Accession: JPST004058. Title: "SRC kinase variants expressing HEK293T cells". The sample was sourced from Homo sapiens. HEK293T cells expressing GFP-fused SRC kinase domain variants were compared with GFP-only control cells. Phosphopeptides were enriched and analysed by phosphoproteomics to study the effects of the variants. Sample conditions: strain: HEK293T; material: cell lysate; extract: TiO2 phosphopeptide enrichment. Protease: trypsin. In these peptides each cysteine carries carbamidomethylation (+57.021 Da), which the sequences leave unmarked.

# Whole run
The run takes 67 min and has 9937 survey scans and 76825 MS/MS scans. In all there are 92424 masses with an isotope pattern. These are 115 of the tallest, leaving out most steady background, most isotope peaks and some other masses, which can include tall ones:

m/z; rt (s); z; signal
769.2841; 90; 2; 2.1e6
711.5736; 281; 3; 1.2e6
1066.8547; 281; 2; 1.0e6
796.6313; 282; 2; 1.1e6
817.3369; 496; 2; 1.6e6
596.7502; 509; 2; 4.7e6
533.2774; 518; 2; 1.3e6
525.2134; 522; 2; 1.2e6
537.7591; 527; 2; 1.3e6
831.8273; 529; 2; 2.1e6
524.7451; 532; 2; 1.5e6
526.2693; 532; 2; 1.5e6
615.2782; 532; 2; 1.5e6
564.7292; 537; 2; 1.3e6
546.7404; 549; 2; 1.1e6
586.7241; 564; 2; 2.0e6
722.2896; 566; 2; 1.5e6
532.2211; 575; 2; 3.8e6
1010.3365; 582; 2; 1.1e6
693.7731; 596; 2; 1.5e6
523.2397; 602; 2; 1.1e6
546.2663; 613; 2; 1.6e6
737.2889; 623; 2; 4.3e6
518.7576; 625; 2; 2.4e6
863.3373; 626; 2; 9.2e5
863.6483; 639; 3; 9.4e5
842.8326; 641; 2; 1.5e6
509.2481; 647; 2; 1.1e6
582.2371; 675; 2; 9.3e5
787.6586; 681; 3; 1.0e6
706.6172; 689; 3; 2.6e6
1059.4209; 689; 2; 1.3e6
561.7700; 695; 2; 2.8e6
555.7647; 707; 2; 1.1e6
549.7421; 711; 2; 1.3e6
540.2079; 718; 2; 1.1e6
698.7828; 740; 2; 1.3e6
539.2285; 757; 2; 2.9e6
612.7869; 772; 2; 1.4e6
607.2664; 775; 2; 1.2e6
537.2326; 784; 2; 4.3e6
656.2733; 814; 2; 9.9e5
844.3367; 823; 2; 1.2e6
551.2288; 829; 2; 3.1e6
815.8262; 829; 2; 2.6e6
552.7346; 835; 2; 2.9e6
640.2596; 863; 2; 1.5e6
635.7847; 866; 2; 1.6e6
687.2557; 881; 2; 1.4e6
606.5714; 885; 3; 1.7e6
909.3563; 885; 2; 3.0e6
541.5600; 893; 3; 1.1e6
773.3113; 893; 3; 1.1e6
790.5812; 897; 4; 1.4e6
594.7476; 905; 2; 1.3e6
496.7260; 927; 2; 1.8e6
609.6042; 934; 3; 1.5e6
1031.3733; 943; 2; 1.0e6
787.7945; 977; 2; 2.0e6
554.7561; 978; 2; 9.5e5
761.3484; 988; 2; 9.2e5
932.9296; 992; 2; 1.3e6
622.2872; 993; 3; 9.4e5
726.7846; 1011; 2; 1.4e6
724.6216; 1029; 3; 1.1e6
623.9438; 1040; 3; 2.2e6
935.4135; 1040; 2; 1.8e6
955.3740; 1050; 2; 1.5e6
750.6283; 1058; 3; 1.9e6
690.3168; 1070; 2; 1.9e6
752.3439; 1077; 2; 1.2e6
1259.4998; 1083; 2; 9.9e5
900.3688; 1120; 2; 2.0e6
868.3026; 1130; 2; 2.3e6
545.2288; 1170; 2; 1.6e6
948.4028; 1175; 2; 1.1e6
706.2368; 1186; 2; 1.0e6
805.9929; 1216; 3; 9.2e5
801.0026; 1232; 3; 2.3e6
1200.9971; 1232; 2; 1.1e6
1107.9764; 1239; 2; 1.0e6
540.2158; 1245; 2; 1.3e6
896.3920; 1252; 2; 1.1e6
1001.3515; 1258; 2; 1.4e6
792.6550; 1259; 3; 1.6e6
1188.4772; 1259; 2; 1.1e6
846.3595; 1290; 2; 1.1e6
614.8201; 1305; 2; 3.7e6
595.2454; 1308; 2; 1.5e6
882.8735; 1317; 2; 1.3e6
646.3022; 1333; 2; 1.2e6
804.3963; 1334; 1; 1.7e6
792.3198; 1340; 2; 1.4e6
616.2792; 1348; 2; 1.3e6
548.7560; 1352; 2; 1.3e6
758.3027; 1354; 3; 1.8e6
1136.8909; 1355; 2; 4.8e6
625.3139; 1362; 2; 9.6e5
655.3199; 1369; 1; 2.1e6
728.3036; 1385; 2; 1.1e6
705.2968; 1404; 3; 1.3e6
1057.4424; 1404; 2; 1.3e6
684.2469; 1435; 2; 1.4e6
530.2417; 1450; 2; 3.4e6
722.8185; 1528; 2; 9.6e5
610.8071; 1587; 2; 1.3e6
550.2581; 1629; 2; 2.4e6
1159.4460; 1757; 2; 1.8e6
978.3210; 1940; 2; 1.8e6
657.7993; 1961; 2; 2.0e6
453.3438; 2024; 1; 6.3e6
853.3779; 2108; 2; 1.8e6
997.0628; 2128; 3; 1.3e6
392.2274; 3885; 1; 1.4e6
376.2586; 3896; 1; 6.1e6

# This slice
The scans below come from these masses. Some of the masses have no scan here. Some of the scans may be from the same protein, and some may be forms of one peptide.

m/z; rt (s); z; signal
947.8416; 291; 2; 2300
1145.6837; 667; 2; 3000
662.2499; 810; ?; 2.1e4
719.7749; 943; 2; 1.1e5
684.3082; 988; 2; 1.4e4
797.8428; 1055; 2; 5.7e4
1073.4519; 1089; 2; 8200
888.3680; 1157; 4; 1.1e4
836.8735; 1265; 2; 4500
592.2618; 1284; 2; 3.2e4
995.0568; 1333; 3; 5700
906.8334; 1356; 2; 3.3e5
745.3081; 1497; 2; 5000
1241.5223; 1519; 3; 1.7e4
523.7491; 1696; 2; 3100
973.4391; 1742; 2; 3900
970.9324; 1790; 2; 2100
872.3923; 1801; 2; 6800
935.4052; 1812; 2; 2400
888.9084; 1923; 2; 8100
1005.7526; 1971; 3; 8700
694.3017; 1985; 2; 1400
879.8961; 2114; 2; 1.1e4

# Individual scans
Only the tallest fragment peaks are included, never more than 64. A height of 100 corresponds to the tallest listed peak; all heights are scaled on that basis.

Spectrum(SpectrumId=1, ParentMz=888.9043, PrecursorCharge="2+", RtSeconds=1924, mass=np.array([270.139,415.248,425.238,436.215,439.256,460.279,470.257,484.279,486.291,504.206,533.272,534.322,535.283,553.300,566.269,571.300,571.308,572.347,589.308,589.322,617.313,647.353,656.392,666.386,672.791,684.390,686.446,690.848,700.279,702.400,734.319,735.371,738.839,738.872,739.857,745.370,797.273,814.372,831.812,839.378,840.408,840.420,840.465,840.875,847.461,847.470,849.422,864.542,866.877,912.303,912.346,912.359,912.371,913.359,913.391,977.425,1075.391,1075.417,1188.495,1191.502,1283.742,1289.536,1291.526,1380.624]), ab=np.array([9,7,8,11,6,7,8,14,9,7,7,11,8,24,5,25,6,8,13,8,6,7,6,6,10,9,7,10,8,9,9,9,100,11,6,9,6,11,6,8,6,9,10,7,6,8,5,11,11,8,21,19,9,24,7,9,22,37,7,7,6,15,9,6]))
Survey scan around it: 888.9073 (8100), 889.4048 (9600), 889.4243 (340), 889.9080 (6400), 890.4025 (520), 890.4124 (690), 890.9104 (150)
Peptide call: VTSSITIYPS(ph)DSSSPR
Match confidence: 0.60
Other contenders: VTSSITIYPSDSSS(ph)PR (0.15); VTSSITIYPSDSS(ph)SPR (0.05); VTSSITIYPSDS(ph)SSPR (0.05)
These differ only in where the modification sits.
Protein: Leucine zipper protein 1 (LUZP1, Q86V48)
Fragment ions (top candidate):
  533.272 y5+
  912.346 y8+
  1075.417 y9+
  1188.495 y10+
  1289.536 y11+
  839.378 y15++
  589.322 b6+
  702.400 b7+
  797.273 y7-H2O+
  814.372 y8-H3PO4+
  977.425 y9-H3PO4+
  739.857 y14-H3PO4++
  470.257 b5-H2O+
  571.308 b6-H2O+
  684.390 b7-H2O+
  847.461 b8-H2O+

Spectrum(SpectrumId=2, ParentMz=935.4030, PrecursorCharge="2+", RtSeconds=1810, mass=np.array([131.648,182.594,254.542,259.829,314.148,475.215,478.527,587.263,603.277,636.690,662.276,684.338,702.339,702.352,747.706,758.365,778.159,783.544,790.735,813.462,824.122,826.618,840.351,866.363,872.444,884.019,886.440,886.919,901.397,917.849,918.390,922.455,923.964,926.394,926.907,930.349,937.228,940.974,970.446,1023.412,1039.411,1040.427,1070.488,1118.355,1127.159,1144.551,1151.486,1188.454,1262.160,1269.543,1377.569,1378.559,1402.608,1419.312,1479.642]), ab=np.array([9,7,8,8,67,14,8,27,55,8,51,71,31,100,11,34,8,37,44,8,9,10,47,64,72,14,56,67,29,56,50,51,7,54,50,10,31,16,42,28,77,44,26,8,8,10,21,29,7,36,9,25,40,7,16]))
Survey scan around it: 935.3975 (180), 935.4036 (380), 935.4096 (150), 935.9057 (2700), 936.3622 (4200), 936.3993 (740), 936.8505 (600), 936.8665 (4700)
Peptide call: LTEMQVESSYYS(ph)PQK
Match confidence: 0.75
Other contenders: LTEMQVESSY(ph)YSPQK (0.05); LTEMQVESSYY(ph)SPQK (0.05)
These differ only in where the modification sits.
Protein: Intermembrane lipid transfer protein VPS13B (VPS13B, Q7Z7G8)
Fragment ions (top candidate):
  1039.411 y8+
  475.215 b4+
  603.277 b5+
  702.352 b6+
  1070.488 y9-H3PO4+
  1377.569 y11-H2O+
  1378.559 y11-NH3+
  684.338 b6-H2O+
  901.397 b8-NH3+
  1151.486 b10-NH3+
  926.394 precursor-H2O++
  926.907 precursor-NH3++

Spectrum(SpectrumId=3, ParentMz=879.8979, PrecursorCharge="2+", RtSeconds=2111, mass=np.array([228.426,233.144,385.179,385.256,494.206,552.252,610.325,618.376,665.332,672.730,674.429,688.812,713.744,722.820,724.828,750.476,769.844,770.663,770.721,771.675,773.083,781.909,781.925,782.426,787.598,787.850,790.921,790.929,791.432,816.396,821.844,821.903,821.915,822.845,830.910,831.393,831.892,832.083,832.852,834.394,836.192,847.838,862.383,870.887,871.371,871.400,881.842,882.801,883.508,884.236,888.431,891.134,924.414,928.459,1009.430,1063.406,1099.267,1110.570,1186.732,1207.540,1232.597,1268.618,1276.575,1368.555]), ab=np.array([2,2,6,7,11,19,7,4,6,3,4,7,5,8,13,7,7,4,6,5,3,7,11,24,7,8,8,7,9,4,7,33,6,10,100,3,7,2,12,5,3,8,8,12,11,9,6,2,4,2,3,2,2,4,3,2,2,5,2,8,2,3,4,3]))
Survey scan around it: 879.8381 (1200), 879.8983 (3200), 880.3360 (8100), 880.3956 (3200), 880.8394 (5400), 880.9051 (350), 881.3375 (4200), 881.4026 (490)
Peptide call: S(ph)PAEGSERLSLS(ph)PLR
Match confidence: 0.20
Other contenders: SPAEGS(ph)ERLSLS(ph)PLR (0.20); SPAEGSERLS(ph)LS(ph)PLR (0.15)
These differ only in where the modification sits.
Protein: Microtubule-associated protein 1S (MAP1S, Q66K74), if the peptide is right
Fragment ions (top candidate):
  385.256 y3+
  552.252 y4+
  665.332 y5+
  1207.540 b11+
  610.325 y10-H2O++
  1276.575 b12-H3PO4+
  830.910 precursor-H3PO4++
  870.887 precursor-H2O++
  871.371 precursor-NH3++

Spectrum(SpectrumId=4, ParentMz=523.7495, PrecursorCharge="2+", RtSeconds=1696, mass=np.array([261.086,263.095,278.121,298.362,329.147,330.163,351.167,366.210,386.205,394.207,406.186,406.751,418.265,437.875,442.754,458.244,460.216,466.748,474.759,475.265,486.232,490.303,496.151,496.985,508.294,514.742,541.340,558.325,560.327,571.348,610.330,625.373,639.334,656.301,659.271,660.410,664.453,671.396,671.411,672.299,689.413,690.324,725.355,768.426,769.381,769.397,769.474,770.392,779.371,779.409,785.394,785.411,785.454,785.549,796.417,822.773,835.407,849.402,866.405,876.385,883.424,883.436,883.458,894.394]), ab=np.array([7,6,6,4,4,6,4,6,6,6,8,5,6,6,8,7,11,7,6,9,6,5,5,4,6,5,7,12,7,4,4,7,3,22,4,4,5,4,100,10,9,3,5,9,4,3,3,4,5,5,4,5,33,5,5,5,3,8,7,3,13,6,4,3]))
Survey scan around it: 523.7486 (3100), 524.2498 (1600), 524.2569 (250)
Peptide call: YNLS(ph)AGTIK
Match confidence: 0.98
Protein: Mis18-binding protein 1 (MIS18BP1, Q6P0N0)
Fragment ions:
  418.265 y4+
  656.301 y6+
  769.381 y7+
  883.424 y8+
  558.325 y6-H3PO4+
  671.411 y7-H3PO4+
  785.454 y8-H3PO4+
  866.405 y8-NH3+
  261.086 b2-NH3+
  460.216 b4-H3PO4+
  474.759 precursor-H3PO4++
  514.742 precursor-H2O++

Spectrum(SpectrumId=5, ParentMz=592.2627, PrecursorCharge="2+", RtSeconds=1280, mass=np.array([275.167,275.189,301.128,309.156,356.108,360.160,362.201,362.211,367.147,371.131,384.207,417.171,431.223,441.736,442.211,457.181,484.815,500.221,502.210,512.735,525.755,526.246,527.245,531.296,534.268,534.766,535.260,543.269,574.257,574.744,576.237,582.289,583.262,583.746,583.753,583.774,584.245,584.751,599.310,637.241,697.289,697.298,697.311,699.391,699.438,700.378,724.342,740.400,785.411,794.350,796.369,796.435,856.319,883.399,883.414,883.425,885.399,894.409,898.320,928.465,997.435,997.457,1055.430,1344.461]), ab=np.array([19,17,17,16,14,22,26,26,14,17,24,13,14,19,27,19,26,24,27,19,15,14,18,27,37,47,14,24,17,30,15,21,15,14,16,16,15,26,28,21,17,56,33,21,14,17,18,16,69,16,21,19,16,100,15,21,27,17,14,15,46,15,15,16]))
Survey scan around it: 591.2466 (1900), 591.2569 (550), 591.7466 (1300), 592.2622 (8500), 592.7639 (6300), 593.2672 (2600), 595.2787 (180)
Peptide call: WNSVS(ph)PASAGK
Match confidence: 0.95
Protein: Protein LYRIC (MTDH, Q86UE4)
Fragment ions:
  275.167 y3+
  362.201 y4+
  697.289 y7+
  796.369 y8+
  883.399 y9+
  997.435 y10+
  301.128 b2+
  599.310 y7-H3PO4+
  785.411 y9-H3PO4+
  371.131 b3-NH3+
  724.342 b7-H3PO4+
  360.160 a3+
  543.269 precursor-H3PO4++
  583.262 precursor-H2O++
  583.746 precursor-NH3++
  584.245 precursor-NH3++ iso1

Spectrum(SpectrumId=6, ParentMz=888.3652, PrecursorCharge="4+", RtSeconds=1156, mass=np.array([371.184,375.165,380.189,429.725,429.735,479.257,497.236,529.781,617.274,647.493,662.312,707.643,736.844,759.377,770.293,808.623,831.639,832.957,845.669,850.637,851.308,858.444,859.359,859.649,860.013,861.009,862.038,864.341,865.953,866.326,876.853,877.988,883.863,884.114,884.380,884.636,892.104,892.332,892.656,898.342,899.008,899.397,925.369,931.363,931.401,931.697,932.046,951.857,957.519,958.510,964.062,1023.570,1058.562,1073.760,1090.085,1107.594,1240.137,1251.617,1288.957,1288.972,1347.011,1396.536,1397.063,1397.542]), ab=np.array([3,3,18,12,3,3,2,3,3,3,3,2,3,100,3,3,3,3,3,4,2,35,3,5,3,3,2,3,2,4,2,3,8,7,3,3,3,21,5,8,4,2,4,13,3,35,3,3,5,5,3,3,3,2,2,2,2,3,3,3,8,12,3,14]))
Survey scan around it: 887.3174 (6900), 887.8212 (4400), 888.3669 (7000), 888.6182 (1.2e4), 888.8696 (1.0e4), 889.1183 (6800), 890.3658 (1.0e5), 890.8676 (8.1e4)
Peptide call: no confident match

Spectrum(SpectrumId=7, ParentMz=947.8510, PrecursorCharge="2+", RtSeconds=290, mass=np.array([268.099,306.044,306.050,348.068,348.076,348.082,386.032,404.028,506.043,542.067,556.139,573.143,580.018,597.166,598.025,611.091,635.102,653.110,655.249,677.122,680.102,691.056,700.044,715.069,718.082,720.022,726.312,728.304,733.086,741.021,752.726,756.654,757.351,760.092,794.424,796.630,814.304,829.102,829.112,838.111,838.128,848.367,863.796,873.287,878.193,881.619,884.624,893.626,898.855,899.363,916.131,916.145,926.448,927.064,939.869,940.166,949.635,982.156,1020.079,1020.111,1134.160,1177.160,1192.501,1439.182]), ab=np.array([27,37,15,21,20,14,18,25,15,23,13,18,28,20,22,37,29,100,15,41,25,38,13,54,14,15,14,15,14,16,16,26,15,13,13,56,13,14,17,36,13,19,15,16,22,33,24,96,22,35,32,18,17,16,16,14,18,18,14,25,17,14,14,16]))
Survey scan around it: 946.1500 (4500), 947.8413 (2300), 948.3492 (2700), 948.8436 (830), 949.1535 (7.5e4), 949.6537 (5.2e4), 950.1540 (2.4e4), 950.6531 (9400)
Peptide call: RDTDS(ph)DTQDANDSSCK
Match confidence: 0.40
Other contenders: RDTDSDT(ph)QDANDSSCK (0.10); RDT(ph)DSDTQDANDSSCK (0.05)
These differ only in where the modification sits.
Protein: Disks large-associated protein 4 (DLGAP4, Q9Y2H0), if the peptide is right
Fragment ions (top candidate):
  655.249 y12-H3PO4++
  898.855 precursor-H3PO4++
  899.363 precursor-H3PO4++ iso1

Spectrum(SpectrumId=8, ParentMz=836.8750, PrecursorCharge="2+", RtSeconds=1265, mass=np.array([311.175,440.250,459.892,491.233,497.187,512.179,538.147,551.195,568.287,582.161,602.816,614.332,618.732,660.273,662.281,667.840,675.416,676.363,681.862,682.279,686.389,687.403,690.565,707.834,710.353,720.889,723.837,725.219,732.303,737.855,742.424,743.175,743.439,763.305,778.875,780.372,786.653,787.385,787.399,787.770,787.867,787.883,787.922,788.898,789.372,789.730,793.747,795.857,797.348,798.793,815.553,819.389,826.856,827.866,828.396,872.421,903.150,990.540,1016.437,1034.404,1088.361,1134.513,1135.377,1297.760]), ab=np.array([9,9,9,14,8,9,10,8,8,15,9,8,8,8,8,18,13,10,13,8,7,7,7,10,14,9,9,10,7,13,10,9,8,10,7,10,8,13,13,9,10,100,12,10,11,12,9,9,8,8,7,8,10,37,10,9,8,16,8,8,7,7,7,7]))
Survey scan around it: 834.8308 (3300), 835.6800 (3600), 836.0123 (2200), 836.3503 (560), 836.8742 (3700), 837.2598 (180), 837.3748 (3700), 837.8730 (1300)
Peptide call: S(ph)GNNETFTPNRVEK
Match confidence: 0.85
Protein: Mis18-binding protein 1 (MIS18BP1, Q6P0N0)
Fragment ions:
  742.424 y6+
  990.540 y8+
  667.840 y11++
  582.161 b5+
  732.303 b7-H3PO4+
  787.883 precursor-H3PO4++
  827.866 precursor-H2O++

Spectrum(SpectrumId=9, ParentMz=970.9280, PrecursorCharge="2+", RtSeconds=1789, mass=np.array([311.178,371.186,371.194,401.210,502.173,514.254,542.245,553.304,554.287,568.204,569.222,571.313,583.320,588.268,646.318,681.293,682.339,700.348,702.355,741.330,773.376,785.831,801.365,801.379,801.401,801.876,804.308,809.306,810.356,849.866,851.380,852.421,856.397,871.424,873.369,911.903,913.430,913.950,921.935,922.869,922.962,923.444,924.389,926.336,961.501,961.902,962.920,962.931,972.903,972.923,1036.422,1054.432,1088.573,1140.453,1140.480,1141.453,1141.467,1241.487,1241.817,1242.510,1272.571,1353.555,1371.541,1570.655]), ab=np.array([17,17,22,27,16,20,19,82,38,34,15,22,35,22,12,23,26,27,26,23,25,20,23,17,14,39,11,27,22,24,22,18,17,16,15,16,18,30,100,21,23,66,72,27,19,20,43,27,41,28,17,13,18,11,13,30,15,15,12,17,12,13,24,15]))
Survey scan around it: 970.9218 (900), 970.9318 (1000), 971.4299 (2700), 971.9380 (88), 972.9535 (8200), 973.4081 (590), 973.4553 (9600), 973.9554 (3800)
Peptide call: EIQSLETSEDQLS(ph)EPR
Match confidence: 0.99
Protein: Transmembrane protein 108 (TMEM108, Q6UXF1)
Fragment ions:
  401.210 y3+
  568.204 y4+
  681.293 y5+
  924.389 y7+
  1140.453 y9+
  1241.487 y10+
  1570.655 y13+
  785.831 y13++
  849.866 y14++
  371.194 b3+
  571.313 b5+
  700.348 b6+
  801.401 b7+
  583.320 y5-H3PO4+
  1272.571 y11-H3PO4+
  553.304 b5-H2O+
  554.287 b5-NH3+
  682.339 b6-H2O+
  921.935 precursor-H3PO4++

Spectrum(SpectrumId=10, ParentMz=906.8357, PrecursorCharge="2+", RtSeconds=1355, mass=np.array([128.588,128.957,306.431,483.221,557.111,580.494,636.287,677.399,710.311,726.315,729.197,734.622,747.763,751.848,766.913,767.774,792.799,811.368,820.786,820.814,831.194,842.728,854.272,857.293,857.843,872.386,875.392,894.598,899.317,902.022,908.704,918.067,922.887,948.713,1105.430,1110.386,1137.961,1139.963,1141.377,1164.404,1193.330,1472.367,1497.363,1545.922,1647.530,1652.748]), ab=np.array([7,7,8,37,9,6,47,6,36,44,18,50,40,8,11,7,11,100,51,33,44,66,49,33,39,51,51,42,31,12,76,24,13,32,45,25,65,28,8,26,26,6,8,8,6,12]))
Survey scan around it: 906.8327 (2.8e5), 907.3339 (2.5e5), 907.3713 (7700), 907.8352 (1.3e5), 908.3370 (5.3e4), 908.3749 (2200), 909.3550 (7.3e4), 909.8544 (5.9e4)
Peptide call: TAFY(ph)NEDDSEEEQR
Match confidence: 0.45
Other contenders: TAFYNEDDS(ph)EEEQR (0.15)
These differ only in where the modification sits.
Protein: PH-interacting protein (PHIP, Q8WWQ0), if the peptide is right
Fragment ions (top candidate):
  820.786 y12++
  857.843 precursor-H3PO4++

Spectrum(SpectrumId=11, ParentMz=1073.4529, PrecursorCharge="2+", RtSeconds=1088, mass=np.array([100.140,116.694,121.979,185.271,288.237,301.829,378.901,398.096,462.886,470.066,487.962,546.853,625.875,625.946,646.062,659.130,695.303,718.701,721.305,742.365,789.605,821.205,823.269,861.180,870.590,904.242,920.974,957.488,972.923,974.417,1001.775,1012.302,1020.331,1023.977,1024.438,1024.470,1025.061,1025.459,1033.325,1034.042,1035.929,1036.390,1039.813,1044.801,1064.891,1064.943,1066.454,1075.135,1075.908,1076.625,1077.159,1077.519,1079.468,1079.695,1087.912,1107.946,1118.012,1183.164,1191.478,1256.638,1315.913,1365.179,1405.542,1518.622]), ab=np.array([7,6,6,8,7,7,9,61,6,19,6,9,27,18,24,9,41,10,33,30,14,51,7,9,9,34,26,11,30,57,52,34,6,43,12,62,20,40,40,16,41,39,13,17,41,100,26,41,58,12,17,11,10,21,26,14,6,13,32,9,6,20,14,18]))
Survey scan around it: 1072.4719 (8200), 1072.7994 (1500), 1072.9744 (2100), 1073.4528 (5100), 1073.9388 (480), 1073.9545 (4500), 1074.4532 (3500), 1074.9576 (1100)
Peptide call: SNPTPMEPTS(ph)PGEHQQNSK
Match confidence: 0.55
Other contenders: SNPTPMEPTSPGEHQQNS(ph)K (0.30)
These differ only in where the modification sits.
Protein: Protein FAM193A (FAM193A, P78312)
Fragment ions (top candidate):
  1024.470 y9+
  1191.478 y10+
  695.303 y12++
  1518.622 y13+
  972.923 y17++
  1405.542 b13+
  1024.438 b10-H3PO4+
  1064.943 precursor-NH3++

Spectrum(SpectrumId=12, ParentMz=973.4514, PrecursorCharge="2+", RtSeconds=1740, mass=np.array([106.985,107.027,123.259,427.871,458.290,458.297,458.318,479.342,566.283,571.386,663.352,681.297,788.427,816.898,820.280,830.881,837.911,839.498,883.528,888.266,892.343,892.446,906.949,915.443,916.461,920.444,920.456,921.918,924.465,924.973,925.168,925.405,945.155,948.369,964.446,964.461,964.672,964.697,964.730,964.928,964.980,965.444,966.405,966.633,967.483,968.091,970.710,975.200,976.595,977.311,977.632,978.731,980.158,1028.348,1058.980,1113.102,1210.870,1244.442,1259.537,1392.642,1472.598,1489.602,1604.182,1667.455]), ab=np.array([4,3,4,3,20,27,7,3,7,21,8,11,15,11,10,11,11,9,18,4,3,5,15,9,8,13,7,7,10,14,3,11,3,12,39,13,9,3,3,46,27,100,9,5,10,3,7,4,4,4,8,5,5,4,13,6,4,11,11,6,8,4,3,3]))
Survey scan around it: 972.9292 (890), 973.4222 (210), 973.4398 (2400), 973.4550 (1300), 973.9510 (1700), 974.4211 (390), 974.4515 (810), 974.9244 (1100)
Peptide call: QEGHLDSES(ph)PTNIPLTK
Match confidence: 0.50
Other contenders: QEGHLDS(ph)ESPTNIPLTK (0.10)
These differ only in where the modification sits.
Protein: Pleckstrin homology domain-containing family G member 2 (PLEKHG2, Q9H7P9), if the peptide is right
Fragment ions (top candidate):
  458.297 y4+
  571.386 y5+
  883.528 y8+
  1244.442 b11-NH3+
  924.465 precursor-H3PO4++
  964.446 precursor-H2O++
  964.928 precursor-NH3++
  924.973 precursor-H3PO4++ iso1

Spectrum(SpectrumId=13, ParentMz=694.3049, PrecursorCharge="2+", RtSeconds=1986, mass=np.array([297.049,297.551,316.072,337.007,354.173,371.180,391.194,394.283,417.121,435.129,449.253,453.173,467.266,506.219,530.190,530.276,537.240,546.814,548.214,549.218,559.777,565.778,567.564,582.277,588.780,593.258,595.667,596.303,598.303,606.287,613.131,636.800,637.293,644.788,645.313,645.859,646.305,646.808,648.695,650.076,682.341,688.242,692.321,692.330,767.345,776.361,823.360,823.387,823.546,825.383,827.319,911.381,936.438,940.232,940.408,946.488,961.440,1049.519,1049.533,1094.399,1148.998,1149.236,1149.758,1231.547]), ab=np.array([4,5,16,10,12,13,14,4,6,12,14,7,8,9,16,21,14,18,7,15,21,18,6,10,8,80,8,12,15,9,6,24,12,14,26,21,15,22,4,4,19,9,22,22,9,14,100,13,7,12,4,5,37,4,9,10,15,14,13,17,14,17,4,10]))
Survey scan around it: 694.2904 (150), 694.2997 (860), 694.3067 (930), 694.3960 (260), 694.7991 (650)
Peptide call: NGS(ph)LLMVSDSER
Match confidence: 0.99
Protein: Mis18-binding protein 1 (MIS18BP1, Q6P0N0)
Fragment ions:
  391.194 y3+
  506.219 y4+
  593.258 y5+
  692.321 y6+
  823.360 y7+
  936.438 y8+
  1049.533 y9+
  559.777 y10-H3PO4++
  354.173 b4-H3PO4+
  435.129 b4-NH3+
  467.266 b5-H3PO4+
  548.214 b5-NH3+
  598.303 b6-H3PO4+
  645.313 precursor-H3PO4++

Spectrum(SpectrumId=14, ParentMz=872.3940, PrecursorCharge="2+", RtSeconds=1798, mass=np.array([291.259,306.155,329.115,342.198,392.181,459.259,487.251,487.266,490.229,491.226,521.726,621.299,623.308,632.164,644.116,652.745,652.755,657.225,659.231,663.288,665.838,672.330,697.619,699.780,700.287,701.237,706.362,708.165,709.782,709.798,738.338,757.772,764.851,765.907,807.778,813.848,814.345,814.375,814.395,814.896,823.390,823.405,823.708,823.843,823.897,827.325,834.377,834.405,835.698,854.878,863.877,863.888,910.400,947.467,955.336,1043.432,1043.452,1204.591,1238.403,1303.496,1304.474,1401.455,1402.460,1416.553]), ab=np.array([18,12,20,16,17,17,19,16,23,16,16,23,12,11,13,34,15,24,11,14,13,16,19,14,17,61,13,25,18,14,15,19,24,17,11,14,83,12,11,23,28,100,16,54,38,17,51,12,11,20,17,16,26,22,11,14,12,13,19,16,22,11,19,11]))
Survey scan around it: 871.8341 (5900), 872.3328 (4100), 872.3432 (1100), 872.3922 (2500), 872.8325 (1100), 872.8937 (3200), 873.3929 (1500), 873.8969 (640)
Peptide call: RSES(ph)SGILPNTTDMR
Match confidence: 0.55
Other contenders: RS(ph)ESSGILPNTTDMR (0.30)
These differ only in where the modification sits.
Protein: A-kinase anchor protein 1, mitochondrial (AKAP1, Q92667)
Fragment ions (top candidate):
  306.155 y2+
  834.377 y7+
  947.467 y8+
  1204.591 y11+
  910.400 b8+
  823.405 precursor-H3PO4++
  863.877 precursor-NH3++

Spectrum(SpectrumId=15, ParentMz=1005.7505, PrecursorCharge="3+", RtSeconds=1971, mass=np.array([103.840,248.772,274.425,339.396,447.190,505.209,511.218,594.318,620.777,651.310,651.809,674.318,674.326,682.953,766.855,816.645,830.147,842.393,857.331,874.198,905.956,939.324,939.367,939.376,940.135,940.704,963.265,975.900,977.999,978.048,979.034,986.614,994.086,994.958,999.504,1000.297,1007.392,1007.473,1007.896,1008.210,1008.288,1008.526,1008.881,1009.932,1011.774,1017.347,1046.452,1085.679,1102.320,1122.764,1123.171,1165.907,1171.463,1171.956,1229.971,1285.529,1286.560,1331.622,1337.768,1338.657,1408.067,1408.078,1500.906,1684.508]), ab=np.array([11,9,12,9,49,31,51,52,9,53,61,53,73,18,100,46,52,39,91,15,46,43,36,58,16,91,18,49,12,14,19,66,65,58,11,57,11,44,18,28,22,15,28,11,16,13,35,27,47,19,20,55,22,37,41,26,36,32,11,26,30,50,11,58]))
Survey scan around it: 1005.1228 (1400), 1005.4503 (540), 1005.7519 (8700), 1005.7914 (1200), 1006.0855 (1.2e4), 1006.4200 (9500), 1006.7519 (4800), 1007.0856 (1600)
Peptide call: DFEENMN(deam)RSETEACFFICGDNLSTK
Match confidence: 0.05
Other contenders: DFEEN(deam)MNRSETEACFFICGDNLSTK (0.05); DFEENMNRSETEACFFICGDNLSTK at M+1 (0.05); CM(ox)KEDGKGYWSDWSEEASGITYEDR (0.05)
Protein: Intermembrane lipid transfer protein VPS13B (VPS13B, Q7Z7G8), if the peptide is right
Fragment ions (top candidate):
  1007.473 y9+
  651.310 y11++
  766.855 y13++
  651.809 y11++ iso1

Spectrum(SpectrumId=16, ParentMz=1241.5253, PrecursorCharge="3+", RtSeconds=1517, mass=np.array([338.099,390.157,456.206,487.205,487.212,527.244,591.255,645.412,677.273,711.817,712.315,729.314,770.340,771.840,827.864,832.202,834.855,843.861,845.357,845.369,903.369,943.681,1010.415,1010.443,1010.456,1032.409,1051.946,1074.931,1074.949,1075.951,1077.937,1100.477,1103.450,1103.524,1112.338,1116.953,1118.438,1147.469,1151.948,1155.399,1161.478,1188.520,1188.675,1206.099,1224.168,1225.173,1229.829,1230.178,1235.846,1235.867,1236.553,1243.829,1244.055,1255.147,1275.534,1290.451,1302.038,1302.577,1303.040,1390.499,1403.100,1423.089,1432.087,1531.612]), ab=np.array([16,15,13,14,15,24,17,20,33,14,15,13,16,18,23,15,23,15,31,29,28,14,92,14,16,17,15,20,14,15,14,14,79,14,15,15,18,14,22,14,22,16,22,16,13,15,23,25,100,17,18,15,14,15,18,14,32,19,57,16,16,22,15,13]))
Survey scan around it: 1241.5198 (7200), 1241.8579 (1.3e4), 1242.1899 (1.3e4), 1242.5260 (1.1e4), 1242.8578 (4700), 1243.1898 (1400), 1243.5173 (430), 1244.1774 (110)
Peptide call: CLGEQQAAVHGGKSSAQSAESSSVAM(ox)TPTYMDS(ph)PR at M+1
Match confidence: 0.35
Other contenders: CLGEQQAAVHGGKSSAQSAESSSVAM(ox)T(ph)PTYMDSPR at M+1 (0.10); CLGEQQAAVHGGKSSAQSAESSSVAM(ox)TPT(ph)YMDSPR at M+1 (0.05)
These differ only in where the modification sits.
Protein: GATOR1 complex protein DEPDC5 (DEPDC5, O75140), if the peptide is right
Fragment ions (top candidate):
  1147.469 y9+

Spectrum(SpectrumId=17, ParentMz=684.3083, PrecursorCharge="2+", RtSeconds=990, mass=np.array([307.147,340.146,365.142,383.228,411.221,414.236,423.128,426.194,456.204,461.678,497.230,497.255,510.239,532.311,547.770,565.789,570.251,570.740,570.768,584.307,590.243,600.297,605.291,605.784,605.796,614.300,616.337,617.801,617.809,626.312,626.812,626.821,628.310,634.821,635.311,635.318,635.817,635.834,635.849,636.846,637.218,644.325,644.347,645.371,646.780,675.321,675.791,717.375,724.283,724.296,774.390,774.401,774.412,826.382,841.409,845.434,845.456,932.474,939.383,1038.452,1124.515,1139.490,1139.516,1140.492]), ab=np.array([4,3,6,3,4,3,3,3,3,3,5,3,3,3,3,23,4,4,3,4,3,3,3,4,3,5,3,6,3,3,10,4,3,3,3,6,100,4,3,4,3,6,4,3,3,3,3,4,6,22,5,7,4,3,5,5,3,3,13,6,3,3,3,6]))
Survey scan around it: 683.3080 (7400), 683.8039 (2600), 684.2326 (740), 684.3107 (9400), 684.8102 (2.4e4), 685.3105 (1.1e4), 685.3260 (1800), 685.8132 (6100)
Peptide call: VETVSQPSES(ph)PK
Match confidence: 0.75
Other contenders: VETVSQPS(ph)ESPK (0.10)
These differ only in where the modification sits.
Protein: Protein SCAF11 (SCAF11, Q99590)
Fragment ions (top candidate):
  724.296 y6+
  939.383 y8+
  1038.452 y9+
  1139.490 y10+
  570.251 y10++
  644.325 b6+
  841.409 y8-H3PO4+
  461.678 y8-NH3++
  411.221 b4-H2O+
  626.312 b6-H2O+
  635.318 precursor-H3PO4++
  675.791 precursor-NH3++

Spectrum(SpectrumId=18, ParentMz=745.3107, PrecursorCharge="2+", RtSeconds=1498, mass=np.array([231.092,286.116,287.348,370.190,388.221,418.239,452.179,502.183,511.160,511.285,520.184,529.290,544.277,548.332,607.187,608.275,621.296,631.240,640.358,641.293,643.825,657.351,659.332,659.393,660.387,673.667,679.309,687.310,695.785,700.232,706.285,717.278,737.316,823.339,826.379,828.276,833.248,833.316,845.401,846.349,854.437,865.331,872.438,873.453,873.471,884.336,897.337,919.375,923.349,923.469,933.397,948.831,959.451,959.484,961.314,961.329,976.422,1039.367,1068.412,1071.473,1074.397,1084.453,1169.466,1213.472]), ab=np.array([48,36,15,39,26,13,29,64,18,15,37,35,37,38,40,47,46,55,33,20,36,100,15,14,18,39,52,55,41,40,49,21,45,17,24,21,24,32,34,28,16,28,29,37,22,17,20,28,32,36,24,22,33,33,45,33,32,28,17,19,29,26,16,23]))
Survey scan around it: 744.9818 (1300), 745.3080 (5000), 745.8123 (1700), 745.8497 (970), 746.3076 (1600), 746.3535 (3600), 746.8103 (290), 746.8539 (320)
Peptide call: SGSALLQSQSS(ph)TED
Match confidence: 0.55
Other contenders: SGSALLQSQSST(ph)ED (0.15); SGSALLQSQS(ph)STED (0.05)
These differ only in where the modification sits.
Protein: E3 ubiquitin-protein ligase BRE1A (RNF20, Q5VTR2), if the peptide is right
Fragment ions (top candidate):
  833.248 y7+
  961.314 y8+
  1074.397 y9+
  529.290 b6+
  657.351 b7+
  872.438 b9+
  959.484 b10+
  520.184 y5-H3PO4+
  976.422 y9-H3PO4+
  1169.466 y10-H2O+
  511.285 b6-H2O+
  854.437 b9-H2O+

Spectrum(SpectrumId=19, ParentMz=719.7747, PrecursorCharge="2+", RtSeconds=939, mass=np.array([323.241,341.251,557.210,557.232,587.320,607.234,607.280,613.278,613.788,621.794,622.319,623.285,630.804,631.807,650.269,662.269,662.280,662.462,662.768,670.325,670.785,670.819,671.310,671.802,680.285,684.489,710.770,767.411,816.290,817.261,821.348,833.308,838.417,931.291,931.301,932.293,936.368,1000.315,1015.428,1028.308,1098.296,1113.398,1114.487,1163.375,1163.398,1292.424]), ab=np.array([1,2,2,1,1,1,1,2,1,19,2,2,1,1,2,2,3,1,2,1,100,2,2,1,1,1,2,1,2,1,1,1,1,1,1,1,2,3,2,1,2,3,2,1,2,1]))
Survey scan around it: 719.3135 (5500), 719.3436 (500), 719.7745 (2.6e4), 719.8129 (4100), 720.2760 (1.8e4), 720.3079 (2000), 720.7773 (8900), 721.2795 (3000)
Peptide call: KVLS(ph)DS(ph)EDEEK
Match confidence: 0.99
Protein: PH-interacting protein (PHIP, Q8WWQ0)
Fragment ions:
  931.291 y7+
  1098.296 y8+
  341.251 b3+
  623.285 b5+
  1163.398 b9+
  1292.424 b10+
  833.308 y7-H3PO4+
  1000.315 y8-H3PO4+
  1113.398 y9-H3PO4+
  557.210 y9-H3PO4++
  323.241 b3-H2O+
  821.348 b7-H3PO4+
  936.368 b8-H3PO4+
  670.785 precursor-H3PO4++
  710.770 precursor-H2O++

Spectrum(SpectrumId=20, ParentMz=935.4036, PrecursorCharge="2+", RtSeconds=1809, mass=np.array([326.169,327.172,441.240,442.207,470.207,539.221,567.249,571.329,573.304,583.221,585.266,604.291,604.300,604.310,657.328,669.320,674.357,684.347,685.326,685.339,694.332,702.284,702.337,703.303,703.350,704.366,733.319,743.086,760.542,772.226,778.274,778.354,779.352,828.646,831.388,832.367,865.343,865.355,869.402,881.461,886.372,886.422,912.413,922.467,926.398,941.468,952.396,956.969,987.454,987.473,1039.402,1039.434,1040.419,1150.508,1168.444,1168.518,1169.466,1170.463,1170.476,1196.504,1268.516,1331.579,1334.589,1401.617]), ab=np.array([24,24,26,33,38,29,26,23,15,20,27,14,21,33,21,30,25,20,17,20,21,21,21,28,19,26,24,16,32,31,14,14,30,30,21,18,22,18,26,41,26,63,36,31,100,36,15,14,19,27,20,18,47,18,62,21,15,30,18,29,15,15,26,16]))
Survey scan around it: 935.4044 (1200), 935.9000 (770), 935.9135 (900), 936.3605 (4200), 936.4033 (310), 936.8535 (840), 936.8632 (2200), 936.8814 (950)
Peptide call: LTEMQVESSYYS(ph)PQK
Match confidence: 0.95
Protein: Intermembrane lipid transfer protein VPS13B (VPS13B, Q7Z7G8)
Fragment ions:
  539.221 y4+
  702.284 y5+
  865.355 y6+
  952.396 y7+
  1039.402 y8+
  1168.444 y9+
  702.337 b6+
  831.388 b7+
  1168.518 b10+
  1331.579 b11+
  441.240 y4-H3PO4+
  604.310 y5-H3PO4+
  779.352 y13-H3PO4++
  326.169 b3-H2O+
  585.266 b5-H2O+
  684.347 b6-H2O+
  685.326 b6-NH3+
  987.454 b9-H2O+
  1150.508 b10-H2O+
  674.357 a6+
  886.422 precursor-H3PO4++
  926.398 precursor-H2O++

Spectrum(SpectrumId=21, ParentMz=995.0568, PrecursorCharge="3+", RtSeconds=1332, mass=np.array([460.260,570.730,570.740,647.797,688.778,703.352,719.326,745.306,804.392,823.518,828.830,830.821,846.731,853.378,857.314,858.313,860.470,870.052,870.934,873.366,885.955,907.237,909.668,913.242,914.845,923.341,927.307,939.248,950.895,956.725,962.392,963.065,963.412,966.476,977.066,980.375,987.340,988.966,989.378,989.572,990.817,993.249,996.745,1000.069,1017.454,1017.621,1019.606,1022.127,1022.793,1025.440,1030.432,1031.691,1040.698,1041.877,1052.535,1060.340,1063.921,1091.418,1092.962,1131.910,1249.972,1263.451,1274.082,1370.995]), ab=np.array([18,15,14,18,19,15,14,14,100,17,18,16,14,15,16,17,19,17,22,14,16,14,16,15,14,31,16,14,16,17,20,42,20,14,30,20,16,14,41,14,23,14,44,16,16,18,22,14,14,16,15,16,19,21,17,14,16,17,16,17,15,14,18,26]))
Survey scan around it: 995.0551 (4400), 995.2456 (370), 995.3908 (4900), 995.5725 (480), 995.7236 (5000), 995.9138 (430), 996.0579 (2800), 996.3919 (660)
Peptide call: MEIDESNAGSSKEEAGETS(ph)PADES(ph)GAPK
Match confidence: 0.15
Other contenders: MEIDESNAGSSKEEAGET(ph)S(ph)PADESGAPK (0.10); MEIDES(ph)NAGSSKEEAGETS(ph)PADESGAPK (0.10); MEIDESNAGS(ph)SKEEAGETS(ph)PADESGAPK (0.05)
These differ only in where the modification sits.
Protein: Zinc fingers and homeoboxes protein 1 (ZHX1, Q9UKY1), if the peptide is right
Fragment ions (top candidate):
  923.341 y17-NH3++
  745.306 b14-H2O++
  962.392 precursor-H3PO4+++
  989.378 precursor-NH3+++

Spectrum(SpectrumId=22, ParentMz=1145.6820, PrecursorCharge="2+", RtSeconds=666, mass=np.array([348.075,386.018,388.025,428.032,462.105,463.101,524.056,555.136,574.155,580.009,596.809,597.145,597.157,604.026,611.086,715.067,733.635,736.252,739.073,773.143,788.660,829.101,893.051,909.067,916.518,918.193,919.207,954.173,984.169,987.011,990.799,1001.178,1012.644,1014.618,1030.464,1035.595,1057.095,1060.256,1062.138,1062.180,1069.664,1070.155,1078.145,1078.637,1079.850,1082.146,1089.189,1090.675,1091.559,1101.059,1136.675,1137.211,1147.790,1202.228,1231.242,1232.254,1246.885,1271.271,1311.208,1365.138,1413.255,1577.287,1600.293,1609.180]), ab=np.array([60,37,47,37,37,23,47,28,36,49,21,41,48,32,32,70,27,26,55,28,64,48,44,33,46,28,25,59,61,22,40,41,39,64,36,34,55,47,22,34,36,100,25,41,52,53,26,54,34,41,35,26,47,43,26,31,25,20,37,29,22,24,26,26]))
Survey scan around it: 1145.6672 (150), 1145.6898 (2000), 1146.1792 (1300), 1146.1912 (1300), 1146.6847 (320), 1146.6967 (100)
Peptide call: APASKMLT(ph)LLTSAKVLILVLK
Match confidence: 0.30
Other contenders: APAS(ph)KMLTLLTSAKVLILVLK (0.25)
These differ only in where the modification sits.
Protein: Ubiquitin carboxyl-terminal hydrolase 17-like protein 21 (USP17L21, D6R901) (or a close relative), if the peptide is right
Fragment ions (top candidate):
  1012.644 y19-H3PO4++
  1136.675 precursor-H2O++

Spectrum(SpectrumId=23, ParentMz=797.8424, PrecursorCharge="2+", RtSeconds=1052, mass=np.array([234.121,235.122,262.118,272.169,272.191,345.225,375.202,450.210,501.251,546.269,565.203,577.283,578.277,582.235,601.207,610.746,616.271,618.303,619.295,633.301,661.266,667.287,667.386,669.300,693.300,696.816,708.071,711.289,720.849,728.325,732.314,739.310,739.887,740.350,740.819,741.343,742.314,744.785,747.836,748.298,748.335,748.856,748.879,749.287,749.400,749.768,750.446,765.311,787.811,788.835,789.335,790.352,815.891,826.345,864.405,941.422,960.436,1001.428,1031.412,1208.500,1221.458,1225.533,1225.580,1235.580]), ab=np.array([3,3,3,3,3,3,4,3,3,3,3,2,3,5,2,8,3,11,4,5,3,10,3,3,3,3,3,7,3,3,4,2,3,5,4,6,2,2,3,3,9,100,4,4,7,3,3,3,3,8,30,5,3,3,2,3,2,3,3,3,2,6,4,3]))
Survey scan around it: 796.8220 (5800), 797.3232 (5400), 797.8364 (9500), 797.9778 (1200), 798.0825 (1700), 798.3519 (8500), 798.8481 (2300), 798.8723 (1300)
Peptide call: NFIGNSNHGSQS(ph)PR
Match confidence: 0.80
Other contenders: NFIGNSNHGS(ph)QSPR (0.15)
These differ only in where the modification sits.
Protein: Histone-lysine N-methyltransferase MECOM (MECOM, Q03112)
Fragment ions (top candidate):
  272.169 y2+
  711.289 y6+
  582.235 y10++
  610.746 y11++
  667.287 y12++
  740.819 y13++
  262.118 b2+
  375.202 b3+
  546.269 b5+
  633.301 b6+
  941.422 b9+
  864.405 y8-H3PO4+
  1031.412 y9-H2O+
  1235.580 y12-H3PO4+
  618.303 y12-H3PO4++
  732.314 y13-NH3++
  616.271 b6-NH3+
  1225.533 b12-H3PO4+
  234.121 a2+
  748.856 precursor-H3PO4++
  788.835 precursor-H2O++
  789.335 precursor-NH3++

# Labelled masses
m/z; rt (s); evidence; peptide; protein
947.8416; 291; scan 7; RDTDS(ph)DTQDANDSSCK (only a guess); DLGAP4, if the peptide is right
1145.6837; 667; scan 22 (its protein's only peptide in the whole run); APASKMLT(ph)LLTSAKVLILVLK (only a guess); USP17L21 (or a close relative), if the peptide is right (rests on one peptide)
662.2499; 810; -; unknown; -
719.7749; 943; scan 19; KVLS(ph)DS(ph)EDEEK; PHIP
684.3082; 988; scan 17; VETVSQPSES(ph)PK (site uncertain); SCAF11
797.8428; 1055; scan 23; NFIGNSNHGSQS(ph)PR (site uncertain); MECOM
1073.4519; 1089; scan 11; SNPTPMEPTS(ph)PGEHQQNSK (site uncertain); FAM193A
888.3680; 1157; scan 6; unknown; -
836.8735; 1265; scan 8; S(ph)GNNETFTPNRVEK; MIS18BP1
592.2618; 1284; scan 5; WNSVS(ph)PASAGK; MTDH
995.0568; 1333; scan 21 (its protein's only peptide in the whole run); MEIDESNAGSSKEEAGETS(ph)PADES(ph)GAPK (only a guess); ZHX1, if the peptide is right (rests on one peptide)
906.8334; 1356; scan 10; TAFY(ph)NEDDSEEEQR (only a guess); PHIP, if the peptide is right
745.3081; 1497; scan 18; SGSALLQSQSS(ph)TED (uncertain); RNF20, if the peptide is right
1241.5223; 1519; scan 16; CLGEQQAAVHGGKSSAQSAESSSVAM(ox)TPTYMDS(ph)PR at M+1 (only a guess); DEPDC5, if the peptide is right
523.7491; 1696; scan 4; YNLS(ph)AGTIK; MIS18BP1
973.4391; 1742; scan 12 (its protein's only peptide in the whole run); QEGHLDSES(ph)PTNIPLTK (uncertain); PLEKHG2, if the peptide is right (rests on one peptide)
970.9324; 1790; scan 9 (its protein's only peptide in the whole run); EIQSLETSEDQLS(ph)EPR; TMEM108 (rests on one peptide)
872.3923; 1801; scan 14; RSES(ph)SGILPNTTDMR (site uncertain); AKAP1
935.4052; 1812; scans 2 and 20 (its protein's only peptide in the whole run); LTEMQVESSYYS(ph)PQK; VPS13B (rests on one peptide)
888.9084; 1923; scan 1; VTSSITIYPS(ph)DSSSPR (site uncertain); LUZP1
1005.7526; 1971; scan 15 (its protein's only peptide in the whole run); DFEENMN(deam)RSETEACFFICGDNLSTK (only a guess); VPS13B, if the peptide is right (rests on one peptide)
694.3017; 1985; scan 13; NGS(ph)LLMVSDSER; MIS18BP1
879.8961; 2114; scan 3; S(ph)PAEGSERLSLS(ph)PLR (only a guess); MAP1S, if the peptide is right

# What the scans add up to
- Scans 4, 8 and 13: 3 peptides of Mis18-binding protein 1 (MIS18BP1, Q6P0N0). These scans cover residues 142-155, 297-308 and 668-676 of its 1132 residues.